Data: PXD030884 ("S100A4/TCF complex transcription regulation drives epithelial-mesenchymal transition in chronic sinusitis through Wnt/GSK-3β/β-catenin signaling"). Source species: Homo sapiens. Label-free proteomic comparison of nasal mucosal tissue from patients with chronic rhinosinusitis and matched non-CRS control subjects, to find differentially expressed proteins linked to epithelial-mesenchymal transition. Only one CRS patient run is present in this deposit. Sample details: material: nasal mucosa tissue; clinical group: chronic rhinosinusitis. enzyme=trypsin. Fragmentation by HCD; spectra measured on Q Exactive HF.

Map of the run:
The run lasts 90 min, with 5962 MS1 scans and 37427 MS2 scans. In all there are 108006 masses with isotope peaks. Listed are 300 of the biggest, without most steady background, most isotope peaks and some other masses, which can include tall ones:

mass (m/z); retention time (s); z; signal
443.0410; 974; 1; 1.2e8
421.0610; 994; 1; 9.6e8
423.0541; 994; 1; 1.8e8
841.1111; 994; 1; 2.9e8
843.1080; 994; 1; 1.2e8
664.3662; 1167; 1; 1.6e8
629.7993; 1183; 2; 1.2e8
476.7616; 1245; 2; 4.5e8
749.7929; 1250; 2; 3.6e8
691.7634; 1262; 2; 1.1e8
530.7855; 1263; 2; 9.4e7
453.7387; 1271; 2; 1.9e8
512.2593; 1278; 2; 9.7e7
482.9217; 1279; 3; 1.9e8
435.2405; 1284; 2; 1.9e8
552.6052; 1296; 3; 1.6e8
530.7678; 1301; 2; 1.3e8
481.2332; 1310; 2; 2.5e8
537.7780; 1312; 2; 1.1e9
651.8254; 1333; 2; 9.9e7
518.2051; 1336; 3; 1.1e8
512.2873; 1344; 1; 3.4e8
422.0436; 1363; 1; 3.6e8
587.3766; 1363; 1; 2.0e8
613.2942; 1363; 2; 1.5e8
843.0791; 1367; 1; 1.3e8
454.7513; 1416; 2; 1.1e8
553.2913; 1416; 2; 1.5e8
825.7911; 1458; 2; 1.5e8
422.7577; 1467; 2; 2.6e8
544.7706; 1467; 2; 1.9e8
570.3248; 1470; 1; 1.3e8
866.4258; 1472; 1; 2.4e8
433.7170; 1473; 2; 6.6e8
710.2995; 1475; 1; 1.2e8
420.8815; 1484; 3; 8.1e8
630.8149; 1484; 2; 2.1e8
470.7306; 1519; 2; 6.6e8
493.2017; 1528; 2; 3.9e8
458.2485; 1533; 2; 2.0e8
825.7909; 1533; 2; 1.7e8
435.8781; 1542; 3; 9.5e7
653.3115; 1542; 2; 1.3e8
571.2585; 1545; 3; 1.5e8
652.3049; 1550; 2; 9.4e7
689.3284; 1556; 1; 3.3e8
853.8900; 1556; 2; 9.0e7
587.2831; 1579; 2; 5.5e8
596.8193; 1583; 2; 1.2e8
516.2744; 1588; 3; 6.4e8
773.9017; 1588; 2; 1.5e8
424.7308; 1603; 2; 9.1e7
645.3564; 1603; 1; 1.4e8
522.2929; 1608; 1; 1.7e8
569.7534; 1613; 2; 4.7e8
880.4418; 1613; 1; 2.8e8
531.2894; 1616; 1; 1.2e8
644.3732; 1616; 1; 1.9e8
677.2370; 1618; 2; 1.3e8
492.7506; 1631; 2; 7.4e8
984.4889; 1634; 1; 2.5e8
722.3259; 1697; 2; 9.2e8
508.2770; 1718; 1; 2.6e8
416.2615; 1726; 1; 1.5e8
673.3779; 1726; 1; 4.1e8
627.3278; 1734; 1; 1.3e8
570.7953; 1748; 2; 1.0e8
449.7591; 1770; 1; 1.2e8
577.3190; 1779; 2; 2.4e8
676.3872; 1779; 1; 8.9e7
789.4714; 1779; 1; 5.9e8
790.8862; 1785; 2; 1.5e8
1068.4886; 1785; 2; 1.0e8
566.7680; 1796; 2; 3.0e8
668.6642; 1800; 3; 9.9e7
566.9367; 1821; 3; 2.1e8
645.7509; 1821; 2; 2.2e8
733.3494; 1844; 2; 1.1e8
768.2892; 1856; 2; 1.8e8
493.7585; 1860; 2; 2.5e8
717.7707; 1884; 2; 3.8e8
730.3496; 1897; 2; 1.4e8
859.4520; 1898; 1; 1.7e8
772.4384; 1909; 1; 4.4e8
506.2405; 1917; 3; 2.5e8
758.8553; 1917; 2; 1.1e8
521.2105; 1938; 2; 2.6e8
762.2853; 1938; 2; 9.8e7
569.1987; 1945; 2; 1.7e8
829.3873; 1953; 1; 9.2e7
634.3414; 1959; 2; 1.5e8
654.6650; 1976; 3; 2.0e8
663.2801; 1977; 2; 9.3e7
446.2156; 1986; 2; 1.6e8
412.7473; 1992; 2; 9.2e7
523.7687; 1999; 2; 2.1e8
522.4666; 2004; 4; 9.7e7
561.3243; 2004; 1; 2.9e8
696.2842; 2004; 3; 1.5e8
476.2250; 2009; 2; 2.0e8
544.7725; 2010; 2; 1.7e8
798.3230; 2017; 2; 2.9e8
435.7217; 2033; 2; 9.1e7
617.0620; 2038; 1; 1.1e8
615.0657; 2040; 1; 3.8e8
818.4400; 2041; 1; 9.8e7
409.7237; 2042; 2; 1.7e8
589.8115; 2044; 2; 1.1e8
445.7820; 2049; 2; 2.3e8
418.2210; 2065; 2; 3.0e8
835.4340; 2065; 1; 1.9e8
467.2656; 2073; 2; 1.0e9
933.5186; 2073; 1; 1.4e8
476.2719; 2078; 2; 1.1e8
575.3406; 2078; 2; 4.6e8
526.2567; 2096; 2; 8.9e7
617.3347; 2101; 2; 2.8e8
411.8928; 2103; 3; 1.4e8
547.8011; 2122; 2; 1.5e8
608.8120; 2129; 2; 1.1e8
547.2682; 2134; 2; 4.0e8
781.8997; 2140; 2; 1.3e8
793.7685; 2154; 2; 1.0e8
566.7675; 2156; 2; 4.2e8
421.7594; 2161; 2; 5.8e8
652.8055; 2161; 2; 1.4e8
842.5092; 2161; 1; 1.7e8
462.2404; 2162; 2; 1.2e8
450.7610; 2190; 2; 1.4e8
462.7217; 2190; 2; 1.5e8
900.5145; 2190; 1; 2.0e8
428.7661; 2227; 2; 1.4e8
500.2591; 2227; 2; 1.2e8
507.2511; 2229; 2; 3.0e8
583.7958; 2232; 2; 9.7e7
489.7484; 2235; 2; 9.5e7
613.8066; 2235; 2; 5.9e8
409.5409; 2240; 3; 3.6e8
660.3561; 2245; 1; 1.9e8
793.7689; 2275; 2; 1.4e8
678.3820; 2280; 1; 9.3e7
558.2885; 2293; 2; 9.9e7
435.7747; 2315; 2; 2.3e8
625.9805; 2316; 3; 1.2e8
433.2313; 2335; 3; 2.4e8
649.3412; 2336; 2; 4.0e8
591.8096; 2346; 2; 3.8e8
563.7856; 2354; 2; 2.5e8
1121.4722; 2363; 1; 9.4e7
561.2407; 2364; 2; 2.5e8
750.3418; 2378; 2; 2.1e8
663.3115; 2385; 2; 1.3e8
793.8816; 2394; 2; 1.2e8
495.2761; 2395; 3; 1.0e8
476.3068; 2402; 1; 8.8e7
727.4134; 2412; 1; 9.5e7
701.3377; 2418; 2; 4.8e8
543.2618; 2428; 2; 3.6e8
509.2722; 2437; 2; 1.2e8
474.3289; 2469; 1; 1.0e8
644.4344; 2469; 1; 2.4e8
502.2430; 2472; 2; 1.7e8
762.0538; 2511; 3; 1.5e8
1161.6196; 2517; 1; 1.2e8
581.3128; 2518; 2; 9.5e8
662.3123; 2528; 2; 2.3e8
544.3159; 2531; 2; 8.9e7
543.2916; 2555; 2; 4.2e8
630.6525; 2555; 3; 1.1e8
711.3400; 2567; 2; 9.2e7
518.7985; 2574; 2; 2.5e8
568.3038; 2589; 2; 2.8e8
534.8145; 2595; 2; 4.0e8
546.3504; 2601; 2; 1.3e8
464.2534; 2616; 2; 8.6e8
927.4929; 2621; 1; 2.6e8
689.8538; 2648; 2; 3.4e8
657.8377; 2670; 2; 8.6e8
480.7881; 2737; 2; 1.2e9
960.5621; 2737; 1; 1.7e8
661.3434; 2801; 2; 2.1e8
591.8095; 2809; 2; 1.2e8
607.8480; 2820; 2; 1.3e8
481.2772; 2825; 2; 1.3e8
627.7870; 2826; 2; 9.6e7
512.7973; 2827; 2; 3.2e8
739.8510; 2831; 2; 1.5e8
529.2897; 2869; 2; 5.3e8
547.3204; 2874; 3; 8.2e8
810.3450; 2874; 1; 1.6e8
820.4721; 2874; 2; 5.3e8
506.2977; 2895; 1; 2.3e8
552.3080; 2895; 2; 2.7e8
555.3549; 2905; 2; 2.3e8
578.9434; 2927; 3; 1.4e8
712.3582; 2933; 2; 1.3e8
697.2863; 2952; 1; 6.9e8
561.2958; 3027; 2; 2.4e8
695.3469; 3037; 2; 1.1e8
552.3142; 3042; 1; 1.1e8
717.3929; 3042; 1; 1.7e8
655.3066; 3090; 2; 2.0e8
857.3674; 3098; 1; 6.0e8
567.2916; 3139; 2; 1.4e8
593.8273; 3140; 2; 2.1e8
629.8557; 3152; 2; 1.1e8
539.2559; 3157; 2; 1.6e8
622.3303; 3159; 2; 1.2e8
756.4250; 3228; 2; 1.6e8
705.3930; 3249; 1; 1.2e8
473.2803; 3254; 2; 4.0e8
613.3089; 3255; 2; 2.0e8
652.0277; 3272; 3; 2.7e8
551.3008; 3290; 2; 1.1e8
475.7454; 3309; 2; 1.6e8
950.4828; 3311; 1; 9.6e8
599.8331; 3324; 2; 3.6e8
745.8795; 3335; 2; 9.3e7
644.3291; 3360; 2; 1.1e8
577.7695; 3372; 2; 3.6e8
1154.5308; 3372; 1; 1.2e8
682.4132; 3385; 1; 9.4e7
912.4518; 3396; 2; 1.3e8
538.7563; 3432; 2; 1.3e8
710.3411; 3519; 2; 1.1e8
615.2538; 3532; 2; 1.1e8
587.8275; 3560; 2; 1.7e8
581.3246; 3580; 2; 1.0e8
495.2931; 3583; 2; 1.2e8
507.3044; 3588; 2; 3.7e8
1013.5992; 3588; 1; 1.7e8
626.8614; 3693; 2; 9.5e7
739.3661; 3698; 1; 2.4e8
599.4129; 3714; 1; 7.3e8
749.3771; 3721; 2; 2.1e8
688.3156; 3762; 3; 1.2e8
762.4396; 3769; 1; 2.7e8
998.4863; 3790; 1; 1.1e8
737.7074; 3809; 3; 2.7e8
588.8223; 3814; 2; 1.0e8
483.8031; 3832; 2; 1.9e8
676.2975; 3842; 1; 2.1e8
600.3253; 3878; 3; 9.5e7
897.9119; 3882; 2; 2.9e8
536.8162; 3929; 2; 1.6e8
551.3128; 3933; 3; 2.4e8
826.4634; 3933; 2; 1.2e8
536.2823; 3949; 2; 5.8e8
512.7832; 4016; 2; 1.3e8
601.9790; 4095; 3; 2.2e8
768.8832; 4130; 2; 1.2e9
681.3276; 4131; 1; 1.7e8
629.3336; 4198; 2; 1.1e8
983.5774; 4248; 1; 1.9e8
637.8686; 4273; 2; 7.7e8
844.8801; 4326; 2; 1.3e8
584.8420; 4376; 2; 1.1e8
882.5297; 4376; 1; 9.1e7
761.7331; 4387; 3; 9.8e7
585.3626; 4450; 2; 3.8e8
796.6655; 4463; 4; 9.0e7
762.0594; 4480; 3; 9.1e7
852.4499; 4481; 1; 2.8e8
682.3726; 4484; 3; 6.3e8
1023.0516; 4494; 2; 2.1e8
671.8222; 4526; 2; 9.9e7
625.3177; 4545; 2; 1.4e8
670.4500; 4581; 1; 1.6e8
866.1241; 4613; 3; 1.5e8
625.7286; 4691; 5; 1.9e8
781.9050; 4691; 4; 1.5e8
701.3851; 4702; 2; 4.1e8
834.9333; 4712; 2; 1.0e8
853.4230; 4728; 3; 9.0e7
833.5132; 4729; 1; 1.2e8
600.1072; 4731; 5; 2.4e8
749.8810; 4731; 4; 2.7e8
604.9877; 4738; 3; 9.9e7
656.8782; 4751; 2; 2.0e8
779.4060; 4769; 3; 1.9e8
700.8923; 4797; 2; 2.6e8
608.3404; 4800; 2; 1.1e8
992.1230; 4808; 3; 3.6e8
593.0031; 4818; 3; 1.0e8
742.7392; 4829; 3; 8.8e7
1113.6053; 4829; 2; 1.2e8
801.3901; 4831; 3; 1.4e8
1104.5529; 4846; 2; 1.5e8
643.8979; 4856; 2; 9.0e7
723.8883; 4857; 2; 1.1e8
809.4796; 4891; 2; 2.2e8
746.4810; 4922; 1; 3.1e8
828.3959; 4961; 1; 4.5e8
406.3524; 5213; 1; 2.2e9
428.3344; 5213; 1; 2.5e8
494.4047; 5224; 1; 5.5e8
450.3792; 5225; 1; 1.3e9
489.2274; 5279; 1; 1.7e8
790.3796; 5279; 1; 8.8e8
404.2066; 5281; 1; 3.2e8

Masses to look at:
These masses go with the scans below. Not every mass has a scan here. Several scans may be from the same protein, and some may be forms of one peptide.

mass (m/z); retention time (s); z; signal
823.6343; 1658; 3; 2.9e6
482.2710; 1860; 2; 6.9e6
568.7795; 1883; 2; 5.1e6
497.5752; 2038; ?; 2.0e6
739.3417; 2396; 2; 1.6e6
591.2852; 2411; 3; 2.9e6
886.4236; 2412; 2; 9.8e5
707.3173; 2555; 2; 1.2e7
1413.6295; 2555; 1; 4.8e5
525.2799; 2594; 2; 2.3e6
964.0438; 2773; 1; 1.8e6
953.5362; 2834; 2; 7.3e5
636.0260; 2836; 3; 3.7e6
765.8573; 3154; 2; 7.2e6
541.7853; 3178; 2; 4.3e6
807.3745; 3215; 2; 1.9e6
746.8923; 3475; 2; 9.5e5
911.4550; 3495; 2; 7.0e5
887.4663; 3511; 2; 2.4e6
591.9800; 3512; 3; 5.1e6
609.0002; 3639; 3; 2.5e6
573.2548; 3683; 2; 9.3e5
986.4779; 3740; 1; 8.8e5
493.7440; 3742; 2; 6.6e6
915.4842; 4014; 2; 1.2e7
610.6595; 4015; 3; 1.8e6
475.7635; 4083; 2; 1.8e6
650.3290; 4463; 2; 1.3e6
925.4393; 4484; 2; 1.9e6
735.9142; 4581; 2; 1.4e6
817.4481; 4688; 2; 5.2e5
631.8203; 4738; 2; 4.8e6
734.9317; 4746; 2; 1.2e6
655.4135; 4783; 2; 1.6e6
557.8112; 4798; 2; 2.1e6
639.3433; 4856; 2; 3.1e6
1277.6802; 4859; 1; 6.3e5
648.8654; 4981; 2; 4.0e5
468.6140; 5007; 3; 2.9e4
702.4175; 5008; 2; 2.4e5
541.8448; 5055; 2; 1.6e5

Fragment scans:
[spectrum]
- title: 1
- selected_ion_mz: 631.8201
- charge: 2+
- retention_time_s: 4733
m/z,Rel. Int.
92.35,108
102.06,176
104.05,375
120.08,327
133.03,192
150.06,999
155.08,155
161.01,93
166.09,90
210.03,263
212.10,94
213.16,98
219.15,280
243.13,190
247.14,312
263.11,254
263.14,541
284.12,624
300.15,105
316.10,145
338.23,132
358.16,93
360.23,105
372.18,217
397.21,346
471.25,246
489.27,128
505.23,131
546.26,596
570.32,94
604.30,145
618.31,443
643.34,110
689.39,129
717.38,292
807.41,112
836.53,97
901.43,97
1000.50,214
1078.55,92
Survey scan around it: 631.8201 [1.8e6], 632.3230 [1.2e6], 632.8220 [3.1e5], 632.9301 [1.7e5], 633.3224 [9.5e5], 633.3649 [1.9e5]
First choice: FVIEEVPGELM - 99%
Protein: Gelsolin (GSN, P06396)
Ion assignments: 150.06 -> y1+, 263.14 -> y2+, 546.26 -> y5+, 247.14 -> b2+, 360.23 -> b3+, 489.27 -> b4+, 618.31 -> b5+, 717.38 -> b6+, 1000.50 -> b9+, 219.15 -> a2+, 689.39 -> a6+, 155.08 -> int PG, 213.16 -> int VI, 243.13 -> int IE, 284.12 -> int PGE, 300.15 -> int GEL, 358.16 -> int EEV, 372.18 -> int IEE, 397.21 -> int PGEL, 471.25 -> int VIEE, 102.06 -> immonium E, 104.05 -> immonium M, 120.08 -> immonium F

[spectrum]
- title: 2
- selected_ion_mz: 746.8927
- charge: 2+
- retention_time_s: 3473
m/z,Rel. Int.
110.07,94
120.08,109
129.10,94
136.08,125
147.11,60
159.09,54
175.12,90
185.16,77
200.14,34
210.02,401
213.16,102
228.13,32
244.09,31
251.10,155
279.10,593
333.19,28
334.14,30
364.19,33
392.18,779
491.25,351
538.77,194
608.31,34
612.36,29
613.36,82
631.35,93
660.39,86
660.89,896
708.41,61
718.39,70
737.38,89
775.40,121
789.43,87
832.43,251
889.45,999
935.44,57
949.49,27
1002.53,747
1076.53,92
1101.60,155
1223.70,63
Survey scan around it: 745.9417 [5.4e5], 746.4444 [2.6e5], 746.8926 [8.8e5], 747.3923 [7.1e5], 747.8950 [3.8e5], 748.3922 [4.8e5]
First choice: DYLVIGGGSGGLASAR - 99%
Protein: Glutathione reductase, mitochondrial (GSR, P00390)
Ion assignments: 175.12 -> y1+, 333.19 -> y3+, 631.35 -> y7+, 832.43 -> y10+, 889.45 -> y11+, 1002.53 -> y12+, 1101.60 -> y13+, 279.10 -> b2+, 392.18 -> b3+, 491.25 -> b4+, 775.40 -> b8+, 251.10 -> a2+, 364.19 -> a3+, 185.16 -> int LV-CO, 213.16 -> int LV, 228.13 -> int IGG, 136.08 -> immonium Y

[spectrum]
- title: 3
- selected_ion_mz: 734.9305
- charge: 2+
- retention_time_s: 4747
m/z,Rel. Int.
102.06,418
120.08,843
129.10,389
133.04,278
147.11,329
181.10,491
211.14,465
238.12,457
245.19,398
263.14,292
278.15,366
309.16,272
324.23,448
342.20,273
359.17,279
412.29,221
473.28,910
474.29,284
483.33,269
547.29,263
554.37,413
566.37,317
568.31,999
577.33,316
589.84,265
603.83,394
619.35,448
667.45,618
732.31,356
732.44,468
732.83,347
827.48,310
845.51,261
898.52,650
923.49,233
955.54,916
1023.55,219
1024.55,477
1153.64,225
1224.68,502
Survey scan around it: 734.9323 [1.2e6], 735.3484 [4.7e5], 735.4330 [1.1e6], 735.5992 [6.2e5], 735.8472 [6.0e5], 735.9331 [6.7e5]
First choice: KGLIAAIC(+57.02)AGPTALL - 99%
Protein: Parkinson disease protein 7 (PARK7, Q99497)
Ion assignments: 245.19 -> y2+, 412.29 -> b4+, 483.33 -> b5+, 554.37 -> b6+, 667.45 -> b7+, 827.48 -> b8+, 898.52 -> b9+, 955.54 -> b10+, 1153.64 -> b12+, 577.33 -> b12++, 1224.68 -> b13+, 568.31 -> b12-H2O++, 603.83 -> b13-H2O++, 133.04 -> immonium C(cam)

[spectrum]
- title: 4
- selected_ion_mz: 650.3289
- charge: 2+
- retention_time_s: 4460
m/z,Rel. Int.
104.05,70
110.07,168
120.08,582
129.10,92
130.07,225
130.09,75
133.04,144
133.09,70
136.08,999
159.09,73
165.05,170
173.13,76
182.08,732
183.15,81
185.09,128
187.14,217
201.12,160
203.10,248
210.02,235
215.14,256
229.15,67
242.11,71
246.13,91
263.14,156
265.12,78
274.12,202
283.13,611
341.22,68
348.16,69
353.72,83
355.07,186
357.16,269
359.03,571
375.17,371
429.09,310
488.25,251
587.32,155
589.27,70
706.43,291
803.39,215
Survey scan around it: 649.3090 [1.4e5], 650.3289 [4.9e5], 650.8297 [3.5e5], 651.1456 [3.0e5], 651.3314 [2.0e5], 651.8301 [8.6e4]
First choice: LTC(+57.02)LVTDLTTY - 99%
Protein: Immunoglobulin heavy constant mu (IGHM, P01871) (or a close relative)
Ion assignments: 182.08 -> y1+, 283.13 -> y2+, 215.14 -> b2+, 375.17 -> b3+, 488.25 -> b4+, 587.32 -> b5+, 803.39 -> b7+, 265.12 -> y2-H2O+, 357.16 -> b3-H2O+, 187.14 -> a2+, 173.13 -> int VT-CO, 185.09 -> int TT-H2O, 201.12 -> int VT, 203.10 -> int TT, 246.13 -> int C(+57.02)L-CO, 274.12 -> int C(+57.02)L, 133.04 -> immonium C(cam), 136.08 -> immonium Y

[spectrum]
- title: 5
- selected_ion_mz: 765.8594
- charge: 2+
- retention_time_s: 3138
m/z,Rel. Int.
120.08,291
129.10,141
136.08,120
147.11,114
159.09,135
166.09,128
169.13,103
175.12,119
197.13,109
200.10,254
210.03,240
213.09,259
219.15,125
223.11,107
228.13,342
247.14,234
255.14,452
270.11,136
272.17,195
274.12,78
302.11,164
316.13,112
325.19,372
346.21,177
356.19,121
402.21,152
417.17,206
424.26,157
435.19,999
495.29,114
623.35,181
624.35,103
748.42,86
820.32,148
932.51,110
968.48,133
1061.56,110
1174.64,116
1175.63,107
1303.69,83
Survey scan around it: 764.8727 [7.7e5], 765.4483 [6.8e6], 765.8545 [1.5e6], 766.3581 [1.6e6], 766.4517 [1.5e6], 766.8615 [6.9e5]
First choice: AQPVQVAEGSEPDGF - 80%; alternatively something else - 20%
Protein: Gelsolin (GSN, P06396), if the peptide is right
Ion assignments: 166.09 -> y1+, 223.11 -> y2+, 435.19 -> y4+, 200.10 -> b2+, 623.35 -> b6+, 417.17 -> y4-H2O+, 270.11 -> int PDG, 325.19 -> int QPV, 424.26 -> int PVQV, 495.29 -> int PVQVA, 120.08 -> immonium F

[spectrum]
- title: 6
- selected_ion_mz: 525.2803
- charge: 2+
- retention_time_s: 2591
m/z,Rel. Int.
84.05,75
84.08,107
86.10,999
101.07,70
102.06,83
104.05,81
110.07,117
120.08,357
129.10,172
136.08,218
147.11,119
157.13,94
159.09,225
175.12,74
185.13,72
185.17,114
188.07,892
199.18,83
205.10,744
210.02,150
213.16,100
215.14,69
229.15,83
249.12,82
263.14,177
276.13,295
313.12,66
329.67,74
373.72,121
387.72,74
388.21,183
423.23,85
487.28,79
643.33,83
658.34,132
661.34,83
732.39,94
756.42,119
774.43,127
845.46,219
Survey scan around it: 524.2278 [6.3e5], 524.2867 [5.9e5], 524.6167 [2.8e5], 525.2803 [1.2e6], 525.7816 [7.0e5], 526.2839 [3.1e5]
First choice: LHHVSSLAW - 99%
Protein: WD repeat-containing protein 1 (WDR1, O75083)
Ion assignments: 205.10 -> y1+, 276.13 -> y2+, 388.21 -> b3+, 487.28 -> b4+, 661.34 -> b6+, 774.43 -> b7+, 387.72 -> b7++, 845.46 -> b8+, 423.23 -> b8++, 643.33 -> b6-H2O+, 756.42 -> b7-H2O+, 157.13 -> int LA-CO, 185.13 -> int LA, 86.10 -> immonium L/I, 110.07 -> immonium H, 159.09 -> immonium W

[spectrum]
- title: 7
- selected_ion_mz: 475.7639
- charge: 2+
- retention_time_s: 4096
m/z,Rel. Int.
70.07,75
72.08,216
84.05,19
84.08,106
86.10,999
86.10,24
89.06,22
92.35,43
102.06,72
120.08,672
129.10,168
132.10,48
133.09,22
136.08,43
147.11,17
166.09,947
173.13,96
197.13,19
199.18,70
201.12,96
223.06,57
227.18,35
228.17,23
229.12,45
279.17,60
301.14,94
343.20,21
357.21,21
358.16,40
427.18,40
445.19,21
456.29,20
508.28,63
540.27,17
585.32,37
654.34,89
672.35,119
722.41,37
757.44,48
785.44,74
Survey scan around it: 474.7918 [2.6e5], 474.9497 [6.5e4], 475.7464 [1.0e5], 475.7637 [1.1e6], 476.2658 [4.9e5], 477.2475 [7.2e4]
First choice: VKDLESLF - 99%
Protein: Lamin-B2 (LMNB2, Q03252)
Ion assignments: 166.09 -> y1+, 279.17 -> y2+, 228.17 -> b2+, 343.20 -> b3+, 456.29 -> b4+, 585.32 -> b5+, 672.35 -> b6+, 785.44 -> b7+, 654.34 -> b6-H2O+, 757.44 -> a7+, 173.13 -> int SL-CO, 201.12 -> int SL, 229.12 -> int DL, 357.21 -> int KDL, 358.16 -> int DLE, 445.19 -> int DLES, 72.08 -> immonium V, 84.05 -> immonium E-H2O, 84.08 -> immonium K-NH3, 86.10 -> immonium L/I, 102.06 -> immonium E, 120.08 -> immonium F

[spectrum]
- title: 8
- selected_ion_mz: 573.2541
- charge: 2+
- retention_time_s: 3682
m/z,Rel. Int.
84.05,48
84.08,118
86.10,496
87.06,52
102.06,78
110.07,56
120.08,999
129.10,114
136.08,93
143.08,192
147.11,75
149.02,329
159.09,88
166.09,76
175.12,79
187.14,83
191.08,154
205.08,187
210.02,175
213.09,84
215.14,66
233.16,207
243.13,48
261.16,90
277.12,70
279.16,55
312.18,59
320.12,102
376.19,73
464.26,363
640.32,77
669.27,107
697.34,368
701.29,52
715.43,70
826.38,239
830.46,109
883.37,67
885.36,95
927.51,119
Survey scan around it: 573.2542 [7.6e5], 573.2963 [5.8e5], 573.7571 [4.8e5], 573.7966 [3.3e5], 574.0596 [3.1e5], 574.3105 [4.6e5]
First choice: DGFEGGFNFR - 80%; alternatively something else - 20%
Protein: Laminin subunit alpha-4 (LAMA4, Q16363), if the peptide is right
Ion assignments: 175.12 -> y1+, 640.32 -> y5+, 697.34 -> y6+, 826.38 -> y7+, 320.12 -> b3+, 84.05 -> immonium E-H2O, 87.06 -> immonium N, 102.06 -> immonium E, 120.08 -> immonium F

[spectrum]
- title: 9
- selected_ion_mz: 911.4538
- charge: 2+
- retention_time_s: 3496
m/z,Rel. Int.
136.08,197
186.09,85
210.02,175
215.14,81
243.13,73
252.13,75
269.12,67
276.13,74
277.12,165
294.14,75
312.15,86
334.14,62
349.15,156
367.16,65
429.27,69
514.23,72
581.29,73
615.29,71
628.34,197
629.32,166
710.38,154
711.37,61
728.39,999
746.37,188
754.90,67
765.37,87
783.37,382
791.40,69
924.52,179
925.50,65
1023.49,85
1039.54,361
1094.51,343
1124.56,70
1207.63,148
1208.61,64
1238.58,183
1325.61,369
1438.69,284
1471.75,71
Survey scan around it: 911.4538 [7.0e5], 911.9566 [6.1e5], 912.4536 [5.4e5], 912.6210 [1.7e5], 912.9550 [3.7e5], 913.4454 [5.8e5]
First choice: IEGSNKVPVDPATYGQF - 99%
Protein: Gelsolin (GSN, P06396)
Ion assignments: 294.14 -> y2+, 514.23 -> y4+, 615.29 -> y5+, 783.37 -> y7+, 1094.51 -> y10+, 243.13 -> b2+, 629.32 -> b6+, 728.39 -> b7+, 924.52 -> b9+, 1039.54 -> b10+, 1207.63 -> b12+, 1471.75 -> b14+, 276.13 -> y2-H2O+, 277.12 -> y2-NH3+, 334.14 -> y3-NH3+, 710.38 -> b7-H2O+, 711.37 -> b7-NH3+, 215.14 -> a2+, 186.09 -> int GQ, 312.15 -> int PVD, 349.15 -> int YGQ, 581.29 -> int PVDPAT, 136.08 -> immonium Y

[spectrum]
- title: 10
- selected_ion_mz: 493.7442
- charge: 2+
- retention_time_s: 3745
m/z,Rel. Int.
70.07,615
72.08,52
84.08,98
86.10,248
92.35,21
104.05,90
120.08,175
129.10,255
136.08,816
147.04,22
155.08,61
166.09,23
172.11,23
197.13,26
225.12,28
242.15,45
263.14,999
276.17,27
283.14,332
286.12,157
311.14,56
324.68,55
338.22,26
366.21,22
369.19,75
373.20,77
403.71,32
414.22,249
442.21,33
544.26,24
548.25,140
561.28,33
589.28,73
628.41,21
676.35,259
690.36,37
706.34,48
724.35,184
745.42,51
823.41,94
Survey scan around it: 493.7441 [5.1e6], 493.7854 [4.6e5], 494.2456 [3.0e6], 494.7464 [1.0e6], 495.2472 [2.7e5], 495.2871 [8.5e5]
First choice: YFKPGMPF - 99%
Protein: Complement C3 (C3, P01024)
Ion assignments: 166.09 -> y1+, 263.14 -> y2+, 548.25 -> y5+, 676.35 -> y6+, 823.41 -> y7+, 311.14 -> b2+, 724.35 -> b6+, 706.34 -> b6-H2O+, 283.14 -> a2+, 155.08 -> int PG, 276.17 -> int FK, 286.12 -> int PGM, 414.22 -> int KPGM, 70.07 -> immonium P, 84.08 -> immonium K-NH3, 104.05 -> immonium M, 120.08 -> immonium F, 136.08 -> immonium Y

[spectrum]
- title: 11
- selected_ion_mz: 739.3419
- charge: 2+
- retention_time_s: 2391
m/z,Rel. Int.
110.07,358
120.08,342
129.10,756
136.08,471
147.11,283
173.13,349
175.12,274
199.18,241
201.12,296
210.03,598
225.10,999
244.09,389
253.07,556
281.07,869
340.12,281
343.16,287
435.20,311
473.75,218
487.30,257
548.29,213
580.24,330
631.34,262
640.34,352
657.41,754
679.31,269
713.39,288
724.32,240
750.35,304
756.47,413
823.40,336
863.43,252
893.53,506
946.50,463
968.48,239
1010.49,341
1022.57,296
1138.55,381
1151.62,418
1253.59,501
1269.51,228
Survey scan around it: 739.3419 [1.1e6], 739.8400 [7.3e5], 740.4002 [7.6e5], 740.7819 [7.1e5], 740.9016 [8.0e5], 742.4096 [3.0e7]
First choice: SHDGAFLAVC(+57.02)DASK - 99%
Protein: WD repeat-containing protein 1 (WDR1, O75083)
Ion assignments: 147.11 -> y1+, 580.24 -> y5+, 679.31 -> y6+, 750.35 -> y7+, 863.43 -> y8+, 1010.49 -> y9+, 1138.55 -> y11+, 1253.59 -> y12+, 225.10 -> b2+, 340.12 -> b3+, 129.10 -> y1-H2O+, 244.09 -> int DGA, 110.07 -> immonium H, 120.08 -> immonium F

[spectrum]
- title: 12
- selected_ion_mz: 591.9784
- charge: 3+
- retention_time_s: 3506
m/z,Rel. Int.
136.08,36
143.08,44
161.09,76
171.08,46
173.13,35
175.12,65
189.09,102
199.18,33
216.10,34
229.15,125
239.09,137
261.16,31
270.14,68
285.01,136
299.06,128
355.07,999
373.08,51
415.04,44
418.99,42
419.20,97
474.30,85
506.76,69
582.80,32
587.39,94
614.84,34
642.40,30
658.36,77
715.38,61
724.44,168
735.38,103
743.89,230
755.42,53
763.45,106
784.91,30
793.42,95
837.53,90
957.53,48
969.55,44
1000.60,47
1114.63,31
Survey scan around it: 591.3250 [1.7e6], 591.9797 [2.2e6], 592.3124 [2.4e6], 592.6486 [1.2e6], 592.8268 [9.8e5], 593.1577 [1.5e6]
First choice: STVGNSNNYLHLSVLR - 99%
Protein: Complement C3 (C3, P01024)
Ion assignments: 175.12 -> y1+, 474.30 -> y4+, 587.39 -> y5+, 724.44 -> y6+, 837.53 -> y7+, 1114.63 -> y9+, 614.84 -> y10++, 658.36 -> y11++, 715.38 -> y12++, 743.89 -> y13++, 793.42 -> y14++, 189.09 -> b2+, 735.38 -> y13-NH3++, 784.91 -> y14-NH3++, 171.08 -> b2-H2O+, 270.14 -> b3-H2O+, 161.09 -> a2+, 136.08 -> immonium Y

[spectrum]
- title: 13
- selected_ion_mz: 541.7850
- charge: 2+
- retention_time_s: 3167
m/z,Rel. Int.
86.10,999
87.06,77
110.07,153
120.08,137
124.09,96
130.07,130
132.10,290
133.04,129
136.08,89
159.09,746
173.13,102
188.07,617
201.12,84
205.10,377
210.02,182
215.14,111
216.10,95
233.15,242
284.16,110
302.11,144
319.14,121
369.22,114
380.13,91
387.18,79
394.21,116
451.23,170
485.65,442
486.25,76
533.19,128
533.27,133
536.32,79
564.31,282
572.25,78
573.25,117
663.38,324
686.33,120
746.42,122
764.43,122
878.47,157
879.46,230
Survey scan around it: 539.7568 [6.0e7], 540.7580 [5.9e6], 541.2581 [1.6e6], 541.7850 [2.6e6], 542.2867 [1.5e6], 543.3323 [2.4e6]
First choice: none found

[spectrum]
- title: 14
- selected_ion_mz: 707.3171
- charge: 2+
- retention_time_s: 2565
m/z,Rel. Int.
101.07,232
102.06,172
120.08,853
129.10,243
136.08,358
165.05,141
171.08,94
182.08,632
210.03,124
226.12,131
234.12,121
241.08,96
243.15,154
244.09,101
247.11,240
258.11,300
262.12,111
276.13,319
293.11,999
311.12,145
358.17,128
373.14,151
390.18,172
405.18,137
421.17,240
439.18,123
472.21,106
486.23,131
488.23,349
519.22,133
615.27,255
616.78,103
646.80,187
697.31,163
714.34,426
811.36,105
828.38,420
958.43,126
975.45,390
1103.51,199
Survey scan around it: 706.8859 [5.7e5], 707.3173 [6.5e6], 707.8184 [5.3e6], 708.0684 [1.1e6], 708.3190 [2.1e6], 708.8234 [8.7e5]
First choice: NKDQEVNFQEY - 99%
Protein: Protein S100-A6 (S100A6, P06703)
Ion assignments: 182.08 -> y1+, 311.12 -> y2+, 439.18 -> y3+, 243.15 -> b2+, 358.17 -> b3+, 486.23 -> b4+, 615.27 -> b5+, 714.34 -> b6+, 828.38 -> b7+, 975.45 -> b8+, 488.23 -> b8++, 1103.51 -> b9+, 616.78 -> b10++, 293.11 -> y2-H2O+, 421.17 -> y3-H2O+, 226.12 -> b2-NH3+, 697.31 -> b6-NH3+, 811.36 -> b7-NH3+, 958.43 -> b8-NH3+, 234.12 -> int NF-CO, 244.09 -> int DQ, 258.11 -> int QE, 262.12 -> int NF, 276.13 -> int FQ, 373.14 -> int DQE, 390.18 -> int NFQ, 405.18 -> int FQE, 472.21 -> int DQEV, 519.22 -> int NFQE, 101.07 -> immonium Q, 102.06 -> immonium E, 120.08 -> immonium F, 136.08 -> immonium Y

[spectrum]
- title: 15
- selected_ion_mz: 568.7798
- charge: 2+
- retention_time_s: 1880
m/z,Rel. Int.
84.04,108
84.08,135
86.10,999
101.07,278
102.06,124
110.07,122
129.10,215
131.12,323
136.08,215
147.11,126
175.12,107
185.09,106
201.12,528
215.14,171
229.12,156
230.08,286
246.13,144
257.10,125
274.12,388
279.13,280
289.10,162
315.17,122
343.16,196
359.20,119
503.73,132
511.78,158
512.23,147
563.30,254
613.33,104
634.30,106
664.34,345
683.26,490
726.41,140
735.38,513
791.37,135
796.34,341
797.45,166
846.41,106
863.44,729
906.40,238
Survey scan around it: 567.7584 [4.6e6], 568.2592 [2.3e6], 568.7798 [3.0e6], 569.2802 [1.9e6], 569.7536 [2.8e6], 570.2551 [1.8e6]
First choice: IC(+57.02)QATGFSPR - 99%
Protein: Immunoglobulin heavy constant mu (IGHM, P01871) (or a close relative)
Ion assignments: 175.12 -> y1+, 359.20 -> y3+, 563.30 -> y5+, 664.34 -> y6+, 735.38 -> y7+, 863.44 -> y8+, 274.12 -> b2+, 846.41 -> y8-NH3+, 503.73 -> y9-NH3++, 246.13 -> a2+, 185.09 -> int SP, 289.10 -> int C(+57.02)Q, 84.04 -> immonium Q-NH3, 86.10 -> immonium L/I, 101.07 -> immonium Q

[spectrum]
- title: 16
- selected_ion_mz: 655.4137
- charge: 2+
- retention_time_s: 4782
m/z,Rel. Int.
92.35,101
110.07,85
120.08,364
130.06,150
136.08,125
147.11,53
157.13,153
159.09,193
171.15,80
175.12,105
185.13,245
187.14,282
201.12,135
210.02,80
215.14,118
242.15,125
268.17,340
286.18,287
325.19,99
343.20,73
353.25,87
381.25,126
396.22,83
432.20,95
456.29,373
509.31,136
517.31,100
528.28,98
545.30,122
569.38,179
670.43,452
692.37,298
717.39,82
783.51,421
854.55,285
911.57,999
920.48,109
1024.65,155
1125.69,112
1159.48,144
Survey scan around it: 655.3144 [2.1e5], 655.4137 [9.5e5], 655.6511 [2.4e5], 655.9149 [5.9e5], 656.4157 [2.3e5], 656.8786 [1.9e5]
First choice: ALTLGALTLPLAR - 99%
Protein: Extended synaptotagmin-1 (ESYT1, Q9BSJ8)
Ion assignments: 175.12 -> y1+, 456.29 -> y4+, 569.38 -> y5+, 670.43 -> y6+, 783.51 -> y7+, 911.57 -> y9+, 1024.65 -> y10+, 1125.69 -> y11+, 185.13 -> b2+, 286.18 -> b3+, 268.17 -> b3-H2O+, 381.25 -> b4-H2O+, 509.31 -> b6-H2O+, 157.13 -> a2+, 187.14 -> int LT-CO, 215.14 -> int LT, 242.15 -> int LGA, 343.20 -> int TLGA

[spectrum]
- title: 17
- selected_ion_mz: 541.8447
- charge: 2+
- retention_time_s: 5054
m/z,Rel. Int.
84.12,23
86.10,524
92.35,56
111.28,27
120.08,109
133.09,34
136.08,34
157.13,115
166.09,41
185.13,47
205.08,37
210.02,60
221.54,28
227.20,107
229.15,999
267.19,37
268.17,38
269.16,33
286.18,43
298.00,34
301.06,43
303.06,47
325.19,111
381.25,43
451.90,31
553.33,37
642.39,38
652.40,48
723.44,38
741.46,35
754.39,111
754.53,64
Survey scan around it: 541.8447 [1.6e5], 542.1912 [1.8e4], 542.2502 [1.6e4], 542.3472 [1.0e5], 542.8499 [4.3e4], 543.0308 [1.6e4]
Against scan 16, this peptide measures about 227.14 Da lighter. Shared peaks include that scan's b2+ and b3+. Shifted by that mass: scan 16's y4+ to 229.15 (y2+ here).
First choice: ALTLGALTLPL - 65%; alternatively something else - 35%
Protein: Extended synaptotagmin-1 (ESYT1, Q9BSJ8), if the peptide is right
Ion assignments: 229.15 -> y2+, 185.13 -> b2+, 286.18 -> b3+, 741.46 -> b8+, 268.17 -> b3-H2O+, 381.25 -> b4-H2O+, 723.44 -> b8-H2O+, 157.13 -> a2+, 86.10 -> immonium L/I

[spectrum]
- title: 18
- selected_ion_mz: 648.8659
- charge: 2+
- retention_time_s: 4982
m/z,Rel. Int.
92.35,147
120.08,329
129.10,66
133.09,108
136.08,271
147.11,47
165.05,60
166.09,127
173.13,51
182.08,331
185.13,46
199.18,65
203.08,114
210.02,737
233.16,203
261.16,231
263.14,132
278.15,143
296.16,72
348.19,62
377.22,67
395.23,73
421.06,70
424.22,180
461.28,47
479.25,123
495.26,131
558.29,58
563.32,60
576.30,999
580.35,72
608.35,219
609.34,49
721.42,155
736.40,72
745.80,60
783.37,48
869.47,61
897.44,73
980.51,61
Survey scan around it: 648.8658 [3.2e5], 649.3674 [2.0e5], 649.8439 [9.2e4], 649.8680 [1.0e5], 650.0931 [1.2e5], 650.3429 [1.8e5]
First choice: LFYLALPPTVY - 99%
Protein: Glucose-6-phosphate 1-dehydrogenase (G6PD, P11413)
Ion assignments: 182.08 -> y1+, 479.25 -> y4+, 576.30 -> y5+, 261.16 -> b2+, 424.22 -> b3+, 608.35 -> b5+, 721.42 -> b6+, 263.14 -> y2-H2O+, 558.29 -> y5-H2O+, 233.16 -> a2+, 580.35 -> a5+, 185.13 -> int LA, 278.15 -> int PPT-H2O, 296.16 -> int PPT, 348.19 -> int YLA, 395.23 -> int PPTV, 461.28 -> int YLAL, 495.26 -> int FYLA, 120.08 -> immonium F, 136.08 -> immonium Y

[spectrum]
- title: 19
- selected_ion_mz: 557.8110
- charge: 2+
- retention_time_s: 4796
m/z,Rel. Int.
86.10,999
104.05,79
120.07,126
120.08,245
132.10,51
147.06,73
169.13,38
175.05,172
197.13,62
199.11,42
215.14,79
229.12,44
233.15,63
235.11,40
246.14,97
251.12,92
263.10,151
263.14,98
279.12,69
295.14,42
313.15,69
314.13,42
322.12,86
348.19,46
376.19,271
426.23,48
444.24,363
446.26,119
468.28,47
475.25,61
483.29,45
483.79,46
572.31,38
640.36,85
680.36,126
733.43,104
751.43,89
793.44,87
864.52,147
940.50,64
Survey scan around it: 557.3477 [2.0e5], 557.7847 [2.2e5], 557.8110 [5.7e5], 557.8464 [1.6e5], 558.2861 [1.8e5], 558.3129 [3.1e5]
First choice: FDLVPVPTNL - 99%
Protein: Gelsolin (GSN, P06396)
Ion assignments: 132.10 -> y1+, 246.14 -> y2+, 444.24 -> y4+, 640.36 -> y6+, 263.10 -> b2+, 376.19 -> b3+, 475.25 -> b4+, 572.31 -> b5+, 229.12 -> y2-NH3+, 426.23 -> y4-H2O+, 235.11 -> a2+, 348.19 -> a3+, 169.13 -> int VP-CO, 197.13 -> int VP, 199.11 -> int PT, 295.14 -> int PTN-H2O, 313.15 -> int PTN, 86.10 -> immonium L/I, 120.08 -> immonium F

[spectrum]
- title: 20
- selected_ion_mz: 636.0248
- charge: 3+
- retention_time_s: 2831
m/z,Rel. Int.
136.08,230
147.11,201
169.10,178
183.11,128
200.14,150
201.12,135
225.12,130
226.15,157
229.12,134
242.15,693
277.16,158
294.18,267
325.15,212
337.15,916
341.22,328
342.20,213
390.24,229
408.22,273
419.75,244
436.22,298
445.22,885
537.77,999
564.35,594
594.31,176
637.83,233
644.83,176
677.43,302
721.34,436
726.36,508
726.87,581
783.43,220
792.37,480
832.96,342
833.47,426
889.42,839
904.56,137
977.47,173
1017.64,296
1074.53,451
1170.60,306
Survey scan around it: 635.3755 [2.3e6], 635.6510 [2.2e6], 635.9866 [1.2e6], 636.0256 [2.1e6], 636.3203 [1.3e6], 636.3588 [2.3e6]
First choice: LQVLGPKPALPAGTEDTAK - 90%
Protein: Gelsolin (GSN, P06396)
Ion assignments: 147.11 -> y1+, 721.34 -> y7+, 792.37 -> y8+, 889.42 -> y9+, 445.22 -> y9++, 1170.60 -> y12+, 783.43 -> y16++, 832.96 -> y17++, 242.15 -> b2+, 341.22 -> b3+, 904.56 -> b9+, 1017.64 -> b10+, 200.14 -> y2-H2O+, 201.12 -> y2-NH3+, 225.12 -> b2-NH3+, 169.10 -> int PA, 226.15 -> int PK, 833.47 -> y17++ isotope

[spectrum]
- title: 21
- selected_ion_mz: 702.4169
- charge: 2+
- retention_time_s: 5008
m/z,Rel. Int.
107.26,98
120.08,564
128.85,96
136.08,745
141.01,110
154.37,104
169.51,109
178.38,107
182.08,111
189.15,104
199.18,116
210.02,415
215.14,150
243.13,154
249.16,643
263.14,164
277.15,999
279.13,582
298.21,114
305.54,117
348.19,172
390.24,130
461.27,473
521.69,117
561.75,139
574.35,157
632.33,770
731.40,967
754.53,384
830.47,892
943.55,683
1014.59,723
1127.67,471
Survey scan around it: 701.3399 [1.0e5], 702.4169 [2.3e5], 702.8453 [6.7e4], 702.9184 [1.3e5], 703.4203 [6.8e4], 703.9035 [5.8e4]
First choice: YLIALVVGALESR - 99%
Protein: Leukotriene A-4 hydrolase (LTA4H, P09960)
Ion assignments: 632.33 -> y6+, 731.40 -> y7+, 830.47 -> y8+, 943.55 -> y9+, 1014.59 -> y10+, 1127.67 -> y11+, 277.15 -> b2+, 390.24 -> b3+, 461.27 -> b4+, 574.35 -> b5+, 249.16 -> a2+, 215.14 -> int LE-CO, 243.13 -> int LE, 298.21 -> int LIA, 136.08 -> immonium Y

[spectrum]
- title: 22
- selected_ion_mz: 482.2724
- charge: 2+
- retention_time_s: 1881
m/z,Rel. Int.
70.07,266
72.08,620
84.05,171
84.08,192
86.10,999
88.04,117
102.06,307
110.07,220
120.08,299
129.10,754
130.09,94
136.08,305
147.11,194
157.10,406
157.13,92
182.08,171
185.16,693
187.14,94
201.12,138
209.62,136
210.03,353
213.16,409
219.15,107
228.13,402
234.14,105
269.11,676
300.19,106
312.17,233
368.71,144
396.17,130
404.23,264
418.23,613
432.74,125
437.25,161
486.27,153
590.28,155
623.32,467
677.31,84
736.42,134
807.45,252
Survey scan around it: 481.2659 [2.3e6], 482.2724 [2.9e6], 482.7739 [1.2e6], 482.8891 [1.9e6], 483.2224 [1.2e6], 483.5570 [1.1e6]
First choice: GVALHRPDV - 98%
Protein: Immunoglobulin heavy constant mu (IGHM, P01871) (or a close relative)
Ion assignments: 486.27 -> y4+, 623.32 -> y5+, 312.17 -> y5++, 368.71 -> y6++, 807.45 -> y7+, 404.23 -> y7++, 157.10 -> b2+, 228.13 -> b3+, 129.10 -> a2+, 70.07 -> immonium P, 72.08 -> immonium V, 86.10 -> immonium L/I, 88.04 -> immonium D, 110.07 -> immonium H

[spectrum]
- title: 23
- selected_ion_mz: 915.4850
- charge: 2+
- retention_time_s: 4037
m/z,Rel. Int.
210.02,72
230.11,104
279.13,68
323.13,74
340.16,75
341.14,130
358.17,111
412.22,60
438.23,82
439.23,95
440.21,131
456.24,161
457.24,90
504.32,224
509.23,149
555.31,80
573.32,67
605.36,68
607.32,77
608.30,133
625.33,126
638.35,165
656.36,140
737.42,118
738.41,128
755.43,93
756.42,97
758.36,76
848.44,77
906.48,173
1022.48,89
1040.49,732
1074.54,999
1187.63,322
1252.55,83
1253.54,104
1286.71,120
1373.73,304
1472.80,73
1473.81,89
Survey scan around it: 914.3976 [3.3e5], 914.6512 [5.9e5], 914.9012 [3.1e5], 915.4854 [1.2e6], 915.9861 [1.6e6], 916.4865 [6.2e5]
First choice: QTQVSVLPEGGETPLFK - 99%
Protein: Gelsolin (GSN, P06396)
Ion assignments: 504.32 -> y4+, 605.36 -> y5+, 848.44 -> y8+, 1074.54 -> y10+, 1187.63 -> y11+, 1286.71 -> y12+, 1373.73 -> y13+, 1472.80 -> y14+, 230.11 -> b2+, 358.17 -> b3+, 457.24 -> b4+, 756.42 -> b7+, 340.16 -> b3-H2O+, 341.14 -> b3-NH3+, 439.23 -> b4-H2O+, 440.21 -> b4-NH3+, 625.33 -> b6-H2O+, 738.41 -> b7-H2O+, 906.48 -> precursor-H2O++, 1473.81 -> y14+ isotope

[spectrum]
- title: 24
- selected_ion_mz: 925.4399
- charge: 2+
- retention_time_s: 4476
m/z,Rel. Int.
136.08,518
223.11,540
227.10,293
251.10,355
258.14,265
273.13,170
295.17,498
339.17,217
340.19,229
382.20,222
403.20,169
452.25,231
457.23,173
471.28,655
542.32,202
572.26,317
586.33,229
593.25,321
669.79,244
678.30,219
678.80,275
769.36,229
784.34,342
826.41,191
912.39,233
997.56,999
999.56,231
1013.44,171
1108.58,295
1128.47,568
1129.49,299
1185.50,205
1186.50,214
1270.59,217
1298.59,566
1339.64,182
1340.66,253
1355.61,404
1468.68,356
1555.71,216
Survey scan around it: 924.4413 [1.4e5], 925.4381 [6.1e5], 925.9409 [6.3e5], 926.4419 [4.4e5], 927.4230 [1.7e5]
First choice: NWRDPDQTDGLGLSYL - 99%
Protein: Gelsolin (GSN, P06396)
Ion assignments: 295.17 -> y2+, 382.20 -> y3+, 457.23 -> b3+, 572.26 -> b4+, 784.34 -> b6+, 912.39 -> b7+, 1013.44 -> b8+, 1128.47 -> b9+, 1185.50 -> b10+, 593.25 -> b10++, 1298.59 -> b11+, 1355.61 -> b12+, 678.30 -> b12++, 1468.68 -> b13+, 1555.71 -> b14+, 669.79 -> b12-NH3++, 769.36 -> b14-H2O++, 273.13 -> a2+, 1270.59 -> a11+, 223.11 -> int SY-CO, 251.10 -> int SY, 258.14 -> int GLS, 136.08 -> immonium Y, 678.80 -> b12++ isotope, 1186.50 -> b10+ isotope

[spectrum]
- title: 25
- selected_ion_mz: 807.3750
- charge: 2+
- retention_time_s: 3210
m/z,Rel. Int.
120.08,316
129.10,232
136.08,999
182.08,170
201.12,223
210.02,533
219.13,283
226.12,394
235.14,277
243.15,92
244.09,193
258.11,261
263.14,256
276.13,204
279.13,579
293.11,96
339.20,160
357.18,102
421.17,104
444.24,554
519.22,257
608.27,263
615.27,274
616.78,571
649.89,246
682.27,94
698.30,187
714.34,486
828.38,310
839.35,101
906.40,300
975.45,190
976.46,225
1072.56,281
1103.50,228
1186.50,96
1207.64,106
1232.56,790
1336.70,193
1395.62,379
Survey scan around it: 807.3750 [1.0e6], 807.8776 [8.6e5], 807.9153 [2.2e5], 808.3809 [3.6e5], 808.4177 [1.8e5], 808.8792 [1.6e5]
Compared with scan 14, the neutral mass is about 200.12 Da heavier. Recurring here: that scan's b2+, b5+, b6+, b7+, b8+, b9+ and b10++.
First choice: NKDQEVNFQEYVT - 99%
Protein: Protein S100-A6 (S100A6, P06703)
Ion assignments: 219.13 -> y2+, 243.15 -> b2+, 615.27 -> b5+, 714.34 -> b6+, 828.38 -> b7+, 975.45 -> b8+, 1103.50 -> b9+, 1232.56 -> b10+, 616.78 -> b10++, 1395.62 -> b11+, 698.30 -> b11++, 201.12 -> y2-H2O+, 226.12 -> b2-NH3+, 608.27 -> b10-NH3++, 235.14 -> int YV-CO, 244.09 -> int DQ, 258.11 -> int QE, 263.14 -> int YV, 276.13 -> int FQ, 293.11 -> int EY, 357.18 -> int QEV, 421.17 -> int QEY, 519.22 -> int NFQE, 120.08 -> immonium F, 136.08 -> immonium Y, 976.46 -> b8+ isotope

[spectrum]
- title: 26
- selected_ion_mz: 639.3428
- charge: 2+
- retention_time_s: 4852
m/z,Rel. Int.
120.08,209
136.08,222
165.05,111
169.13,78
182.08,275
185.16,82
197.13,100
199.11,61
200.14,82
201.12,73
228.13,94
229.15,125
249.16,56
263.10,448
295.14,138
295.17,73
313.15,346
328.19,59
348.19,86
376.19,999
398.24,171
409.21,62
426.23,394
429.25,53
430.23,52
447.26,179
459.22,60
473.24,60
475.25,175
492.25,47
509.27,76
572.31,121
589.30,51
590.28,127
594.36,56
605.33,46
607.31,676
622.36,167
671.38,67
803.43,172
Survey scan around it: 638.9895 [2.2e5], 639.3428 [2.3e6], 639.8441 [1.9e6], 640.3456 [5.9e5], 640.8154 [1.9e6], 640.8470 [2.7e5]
Relative to scan 19, this peptide measures about 163.06 Da heavier. Shared peaks include that scan's b2+, b3+, b4+ and b5+. Shifted by that mass: scan 19's y2+ to 409.21 (y3+ here), y4+ to 607.31 (y5+ here), y6+ to 803.43 (y7+ here).
First choice: FDLVPVPTNLY - 99%
Protein: Gelsolin (GSN, P06396)
Ion assignments: 182.08 -> y1+, 409.21 -> y3+, 607.31 -> y5+, 803.43 -> y7+, 263.10 -> b2+, 376.19 -> b3+, 475.25 -> b4+, 572.31 -> b5+, 671.38 -> b6+, 589.30 -> y5-H2O+, 590.28 -> y5-NH3+, 348.19 -> a3+, 447.26 -> a4+, 169.13 -> int VP-CO, 197.13 -> int VP, 199.11 -> int PT, 200.14 -> int NL-CO, 228.13 -> int NL, 295.14 -> int PTN-H2O, 313.15 -> int PTN, 328.19 -> int DLV, 426.23 -> int PTNL, 509.27 -> int PVPTN, 622.36 -> int PVPTNL, 120.08 -> immonium F, 136.08 -> immonium Y

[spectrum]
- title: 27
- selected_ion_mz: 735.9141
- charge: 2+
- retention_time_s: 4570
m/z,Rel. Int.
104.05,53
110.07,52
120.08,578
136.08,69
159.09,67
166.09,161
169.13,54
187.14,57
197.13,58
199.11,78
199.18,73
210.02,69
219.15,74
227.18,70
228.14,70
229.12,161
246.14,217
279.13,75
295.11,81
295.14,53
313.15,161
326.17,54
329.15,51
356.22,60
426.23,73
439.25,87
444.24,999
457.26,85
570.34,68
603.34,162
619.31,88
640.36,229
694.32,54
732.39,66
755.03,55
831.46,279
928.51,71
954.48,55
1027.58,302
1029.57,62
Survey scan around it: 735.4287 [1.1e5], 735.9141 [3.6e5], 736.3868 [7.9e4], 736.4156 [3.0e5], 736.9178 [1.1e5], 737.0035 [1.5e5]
Against scan 19, the neutral mass is about 356.21 Da heavier. Recurring here: scan 19's y2+, y4+ and y6+. Shifted by that mass: scan 19's b2+ to 619.31 (b5+ here), b3+ to 732.39 (b6+ here), b4+ to 831.46 (b7+ here), b5+ to 928.51 (b8+ here).
First choice: VEKFDLVPVPTNL - 99%
Protein: Gelsolin (GSN, P06396)
Ion assignments: 246.14 -> y2+, 444.24 -> y4+, 640.36 -> y6+, 229.12 -> b2+, 619.31 -> b5+, 732.39 -> b6+, 831.46 -> b7+, 928.51 -> b8+, 1027.58 -> b9+, 228.14 -> y2-H2O+, 426.23 -> y4-H2O+, 169.13 -> int VP-CO, 197.13 -> int VP, 199.11 -> int PT, 295.14 -> int PTN-H2O, 313.15 -> int PTN, 120.08 -> immonium F

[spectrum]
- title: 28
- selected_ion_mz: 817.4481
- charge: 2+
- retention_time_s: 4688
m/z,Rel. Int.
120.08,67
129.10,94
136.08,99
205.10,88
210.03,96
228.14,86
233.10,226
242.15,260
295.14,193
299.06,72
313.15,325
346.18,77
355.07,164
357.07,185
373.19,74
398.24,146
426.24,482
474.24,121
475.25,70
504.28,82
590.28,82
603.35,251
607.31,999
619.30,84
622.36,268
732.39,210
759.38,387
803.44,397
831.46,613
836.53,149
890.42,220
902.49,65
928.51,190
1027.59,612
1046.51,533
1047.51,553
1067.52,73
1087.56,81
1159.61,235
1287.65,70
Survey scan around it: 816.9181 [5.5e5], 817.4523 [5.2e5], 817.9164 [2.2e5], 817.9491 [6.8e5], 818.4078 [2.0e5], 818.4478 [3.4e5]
Compared with scan 27, this peptide measures about 163.07 Da heavier. Recurring here: scan 27's b5+, b6+, b7+, b8+ and b9+. Shifted by that mass: that scan's y4+ to 607.31 (y5+ here), y6+ to 803.44 (y7+ here).
First choice: VEKFDLVPVPTNLY - 85%; alternatively something else - 15%
Protein: Gelsolin (GSN, P06396)
Ion assignments: 607.31 -> y5+, 803.44 -> y7+, 902.49 -> y8+, 504.28 -> b4+, 619.30 -> b5+, 732.39 -> b6+, 831.46 -> b7+, 928.51 -> b8+, 1027.59 -> b9+, 590.28 -> y5-NH3+, 295.14 -> int PTN-H2O, 313.15 -> int PTN, 426.24 -> int PTNL, 475.25 -> int FDLV, 622.36 -> int PVPTNL, 120.08 -> immonium F, 136.08 -> immonium Y

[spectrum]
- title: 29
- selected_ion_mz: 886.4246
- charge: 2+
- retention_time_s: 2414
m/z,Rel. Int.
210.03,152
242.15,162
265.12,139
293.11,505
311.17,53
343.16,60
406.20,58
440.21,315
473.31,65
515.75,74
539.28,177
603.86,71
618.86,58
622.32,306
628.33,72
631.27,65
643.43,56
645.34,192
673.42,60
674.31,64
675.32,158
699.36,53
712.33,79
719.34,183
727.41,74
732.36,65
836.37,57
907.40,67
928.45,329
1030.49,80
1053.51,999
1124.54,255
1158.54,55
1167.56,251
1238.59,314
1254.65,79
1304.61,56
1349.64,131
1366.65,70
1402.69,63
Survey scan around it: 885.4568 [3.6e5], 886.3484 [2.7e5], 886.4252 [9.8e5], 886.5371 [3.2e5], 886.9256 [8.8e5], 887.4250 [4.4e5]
First choice: YEIQNAPEQAC(+57.02)HLAK - 99%
Protein: 14-3-3 protein gamma (YWHAG, P61981)
Ion assignments: 628.33 -> y5+, 699.36 -> y6+, 1053.51 -> y9+, 1238.59 -> y11+, 1366.65 -> y12+, 293.11 -> b2+, 406.20 -> b3+, 719.34 -> b6+, 1349.64 -> y12-NH3+, 675.32 -> y12-NH3++, 631.27 -> b5-NH3+, 265.12 -> a2+, 242.15 -> int IQ

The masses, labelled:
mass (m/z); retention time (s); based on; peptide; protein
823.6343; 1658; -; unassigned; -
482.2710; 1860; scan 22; GVALHRPDV; IGHM (or a close relative)
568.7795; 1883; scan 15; IC(+57.02)QATGFSPR; IGHM (or a close relative)
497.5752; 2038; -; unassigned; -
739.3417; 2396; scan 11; SHDGAFLAVC(+57.02)DASK; WDR1
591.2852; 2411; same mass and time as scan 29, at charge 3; YEIQNAPEQAC(+57.02)HLAK; YWHAG
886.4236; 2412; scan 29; YEIQNAPEQAC(+57.02)HLAK; YWHAG
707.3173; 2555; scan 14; NKDQEVNFQEY; S100A6
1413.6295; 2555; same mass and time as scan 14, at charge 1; NKDQEVNFQEY; S100A6
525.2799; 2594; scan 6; LHHVSSLAW; WDR1
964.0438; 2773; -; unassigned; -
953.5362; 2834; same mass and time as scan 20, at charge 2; LQVLGPKPALPAGTEDTAK; GSN
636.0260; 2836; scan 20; LQVLGPKPALPAGTEDTAK; GSN
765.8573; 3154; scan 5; AQPVQVAEGSEPDGF (uncertain); GSN, if the peptide is right
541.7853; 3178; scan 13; unassigned; -
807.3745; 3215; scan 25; NKDQEVNFQEYVT; S100A6
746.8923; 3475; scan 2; DYLVIGGGSGGLASAR; GSR
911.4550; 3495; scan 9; IEGSNKVPVDPATYGQF; GSN
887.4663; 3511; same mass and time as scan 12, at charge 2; STVGNSNNYLHLSVLR; C3
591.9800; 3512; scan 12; STVGNSNNYLHLSVLR; C3
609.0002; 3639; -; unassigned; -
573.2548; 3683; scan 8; DGFEGGFNFR (uncertain); LAMA4, if the peptide is right
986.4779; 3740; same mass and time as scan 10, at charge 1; YFKPGMPF; C3
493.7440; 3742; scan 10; YFKPGMPF; C3
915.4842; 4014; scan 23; QTQVSVLPEGGETPLFK; GSN
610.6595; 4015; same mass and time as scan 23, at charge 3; QTQVSVLPEGGETPLFK; GSN
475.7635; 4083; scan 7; VKDLESLF; LMNB2
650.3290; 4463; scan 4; LTC(+57.02)LVTDLTTY; IGHM (or a close relative)
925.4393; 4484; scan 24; NWRDPDQTDGLGLSYL; GSN
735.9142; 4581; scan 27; VEKFDLVPVPTNL; GSN
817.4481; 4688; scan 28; VEKFDLVPVPTNLY; GSN
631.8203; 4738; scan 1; FVIEEVPGELM; GSN
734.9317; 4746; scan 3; KGLIAAIC(+57.02)AGPTALL; PARK7
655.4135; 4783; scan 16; ALTLGALTLPLAR; ESYT1
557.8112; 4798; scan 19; FDLVPVPTNL; GSN
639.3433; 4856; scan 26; FDLVPVPTNLY; GSN
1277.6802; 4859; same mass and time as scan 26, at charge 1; FDLVPVPTNLY; GSN
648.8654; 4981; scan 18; LFYLALPPTVY; G6PD
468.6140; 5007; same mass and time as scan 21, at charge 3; YLIALVVGALESR; LTA4H
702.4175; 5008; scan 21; YLIALVVGALESR; LTA4H
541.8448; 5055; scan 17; ALTLGALTLPL (uncertain); ESYT1, if the peptide is right

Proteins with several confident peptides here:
- Scans 1, 9, 19, 20, 23, 24, 26, 27 and 28: 9 peptides of Gelsolin (GSN, P06396). These scans cover residues 73-86, 271-289, 374-390, 395-410, 452-468 and 679-689 of its 782 residues. Scan 5 may belong here too.
- Scans 4, 15 and 22: 3 peptides of Immunoglobulin heavy constant mu (IGHM, P01871). These scans cover residues 133-142, 242-252 and 323-331 of its 474 residues. Each could also come from a close relative.
- Scans 6 and 11: 2 peptides of WD repeat-containing protein 1 (WDR1, O75083). These scans cover residues 498-511 and 576-584 of its 606 residues.
- Scans 10 and 12: 2 peptides of Complement C3 (C3, P01024). These scans cover residues 363-370 and 447-462 of its 1663 residues.
- Scans 14 and 25: 2 peptides of Protein S100-A6 (S100A6, P06703). These scans cover residues 63-75 of its 90 residues.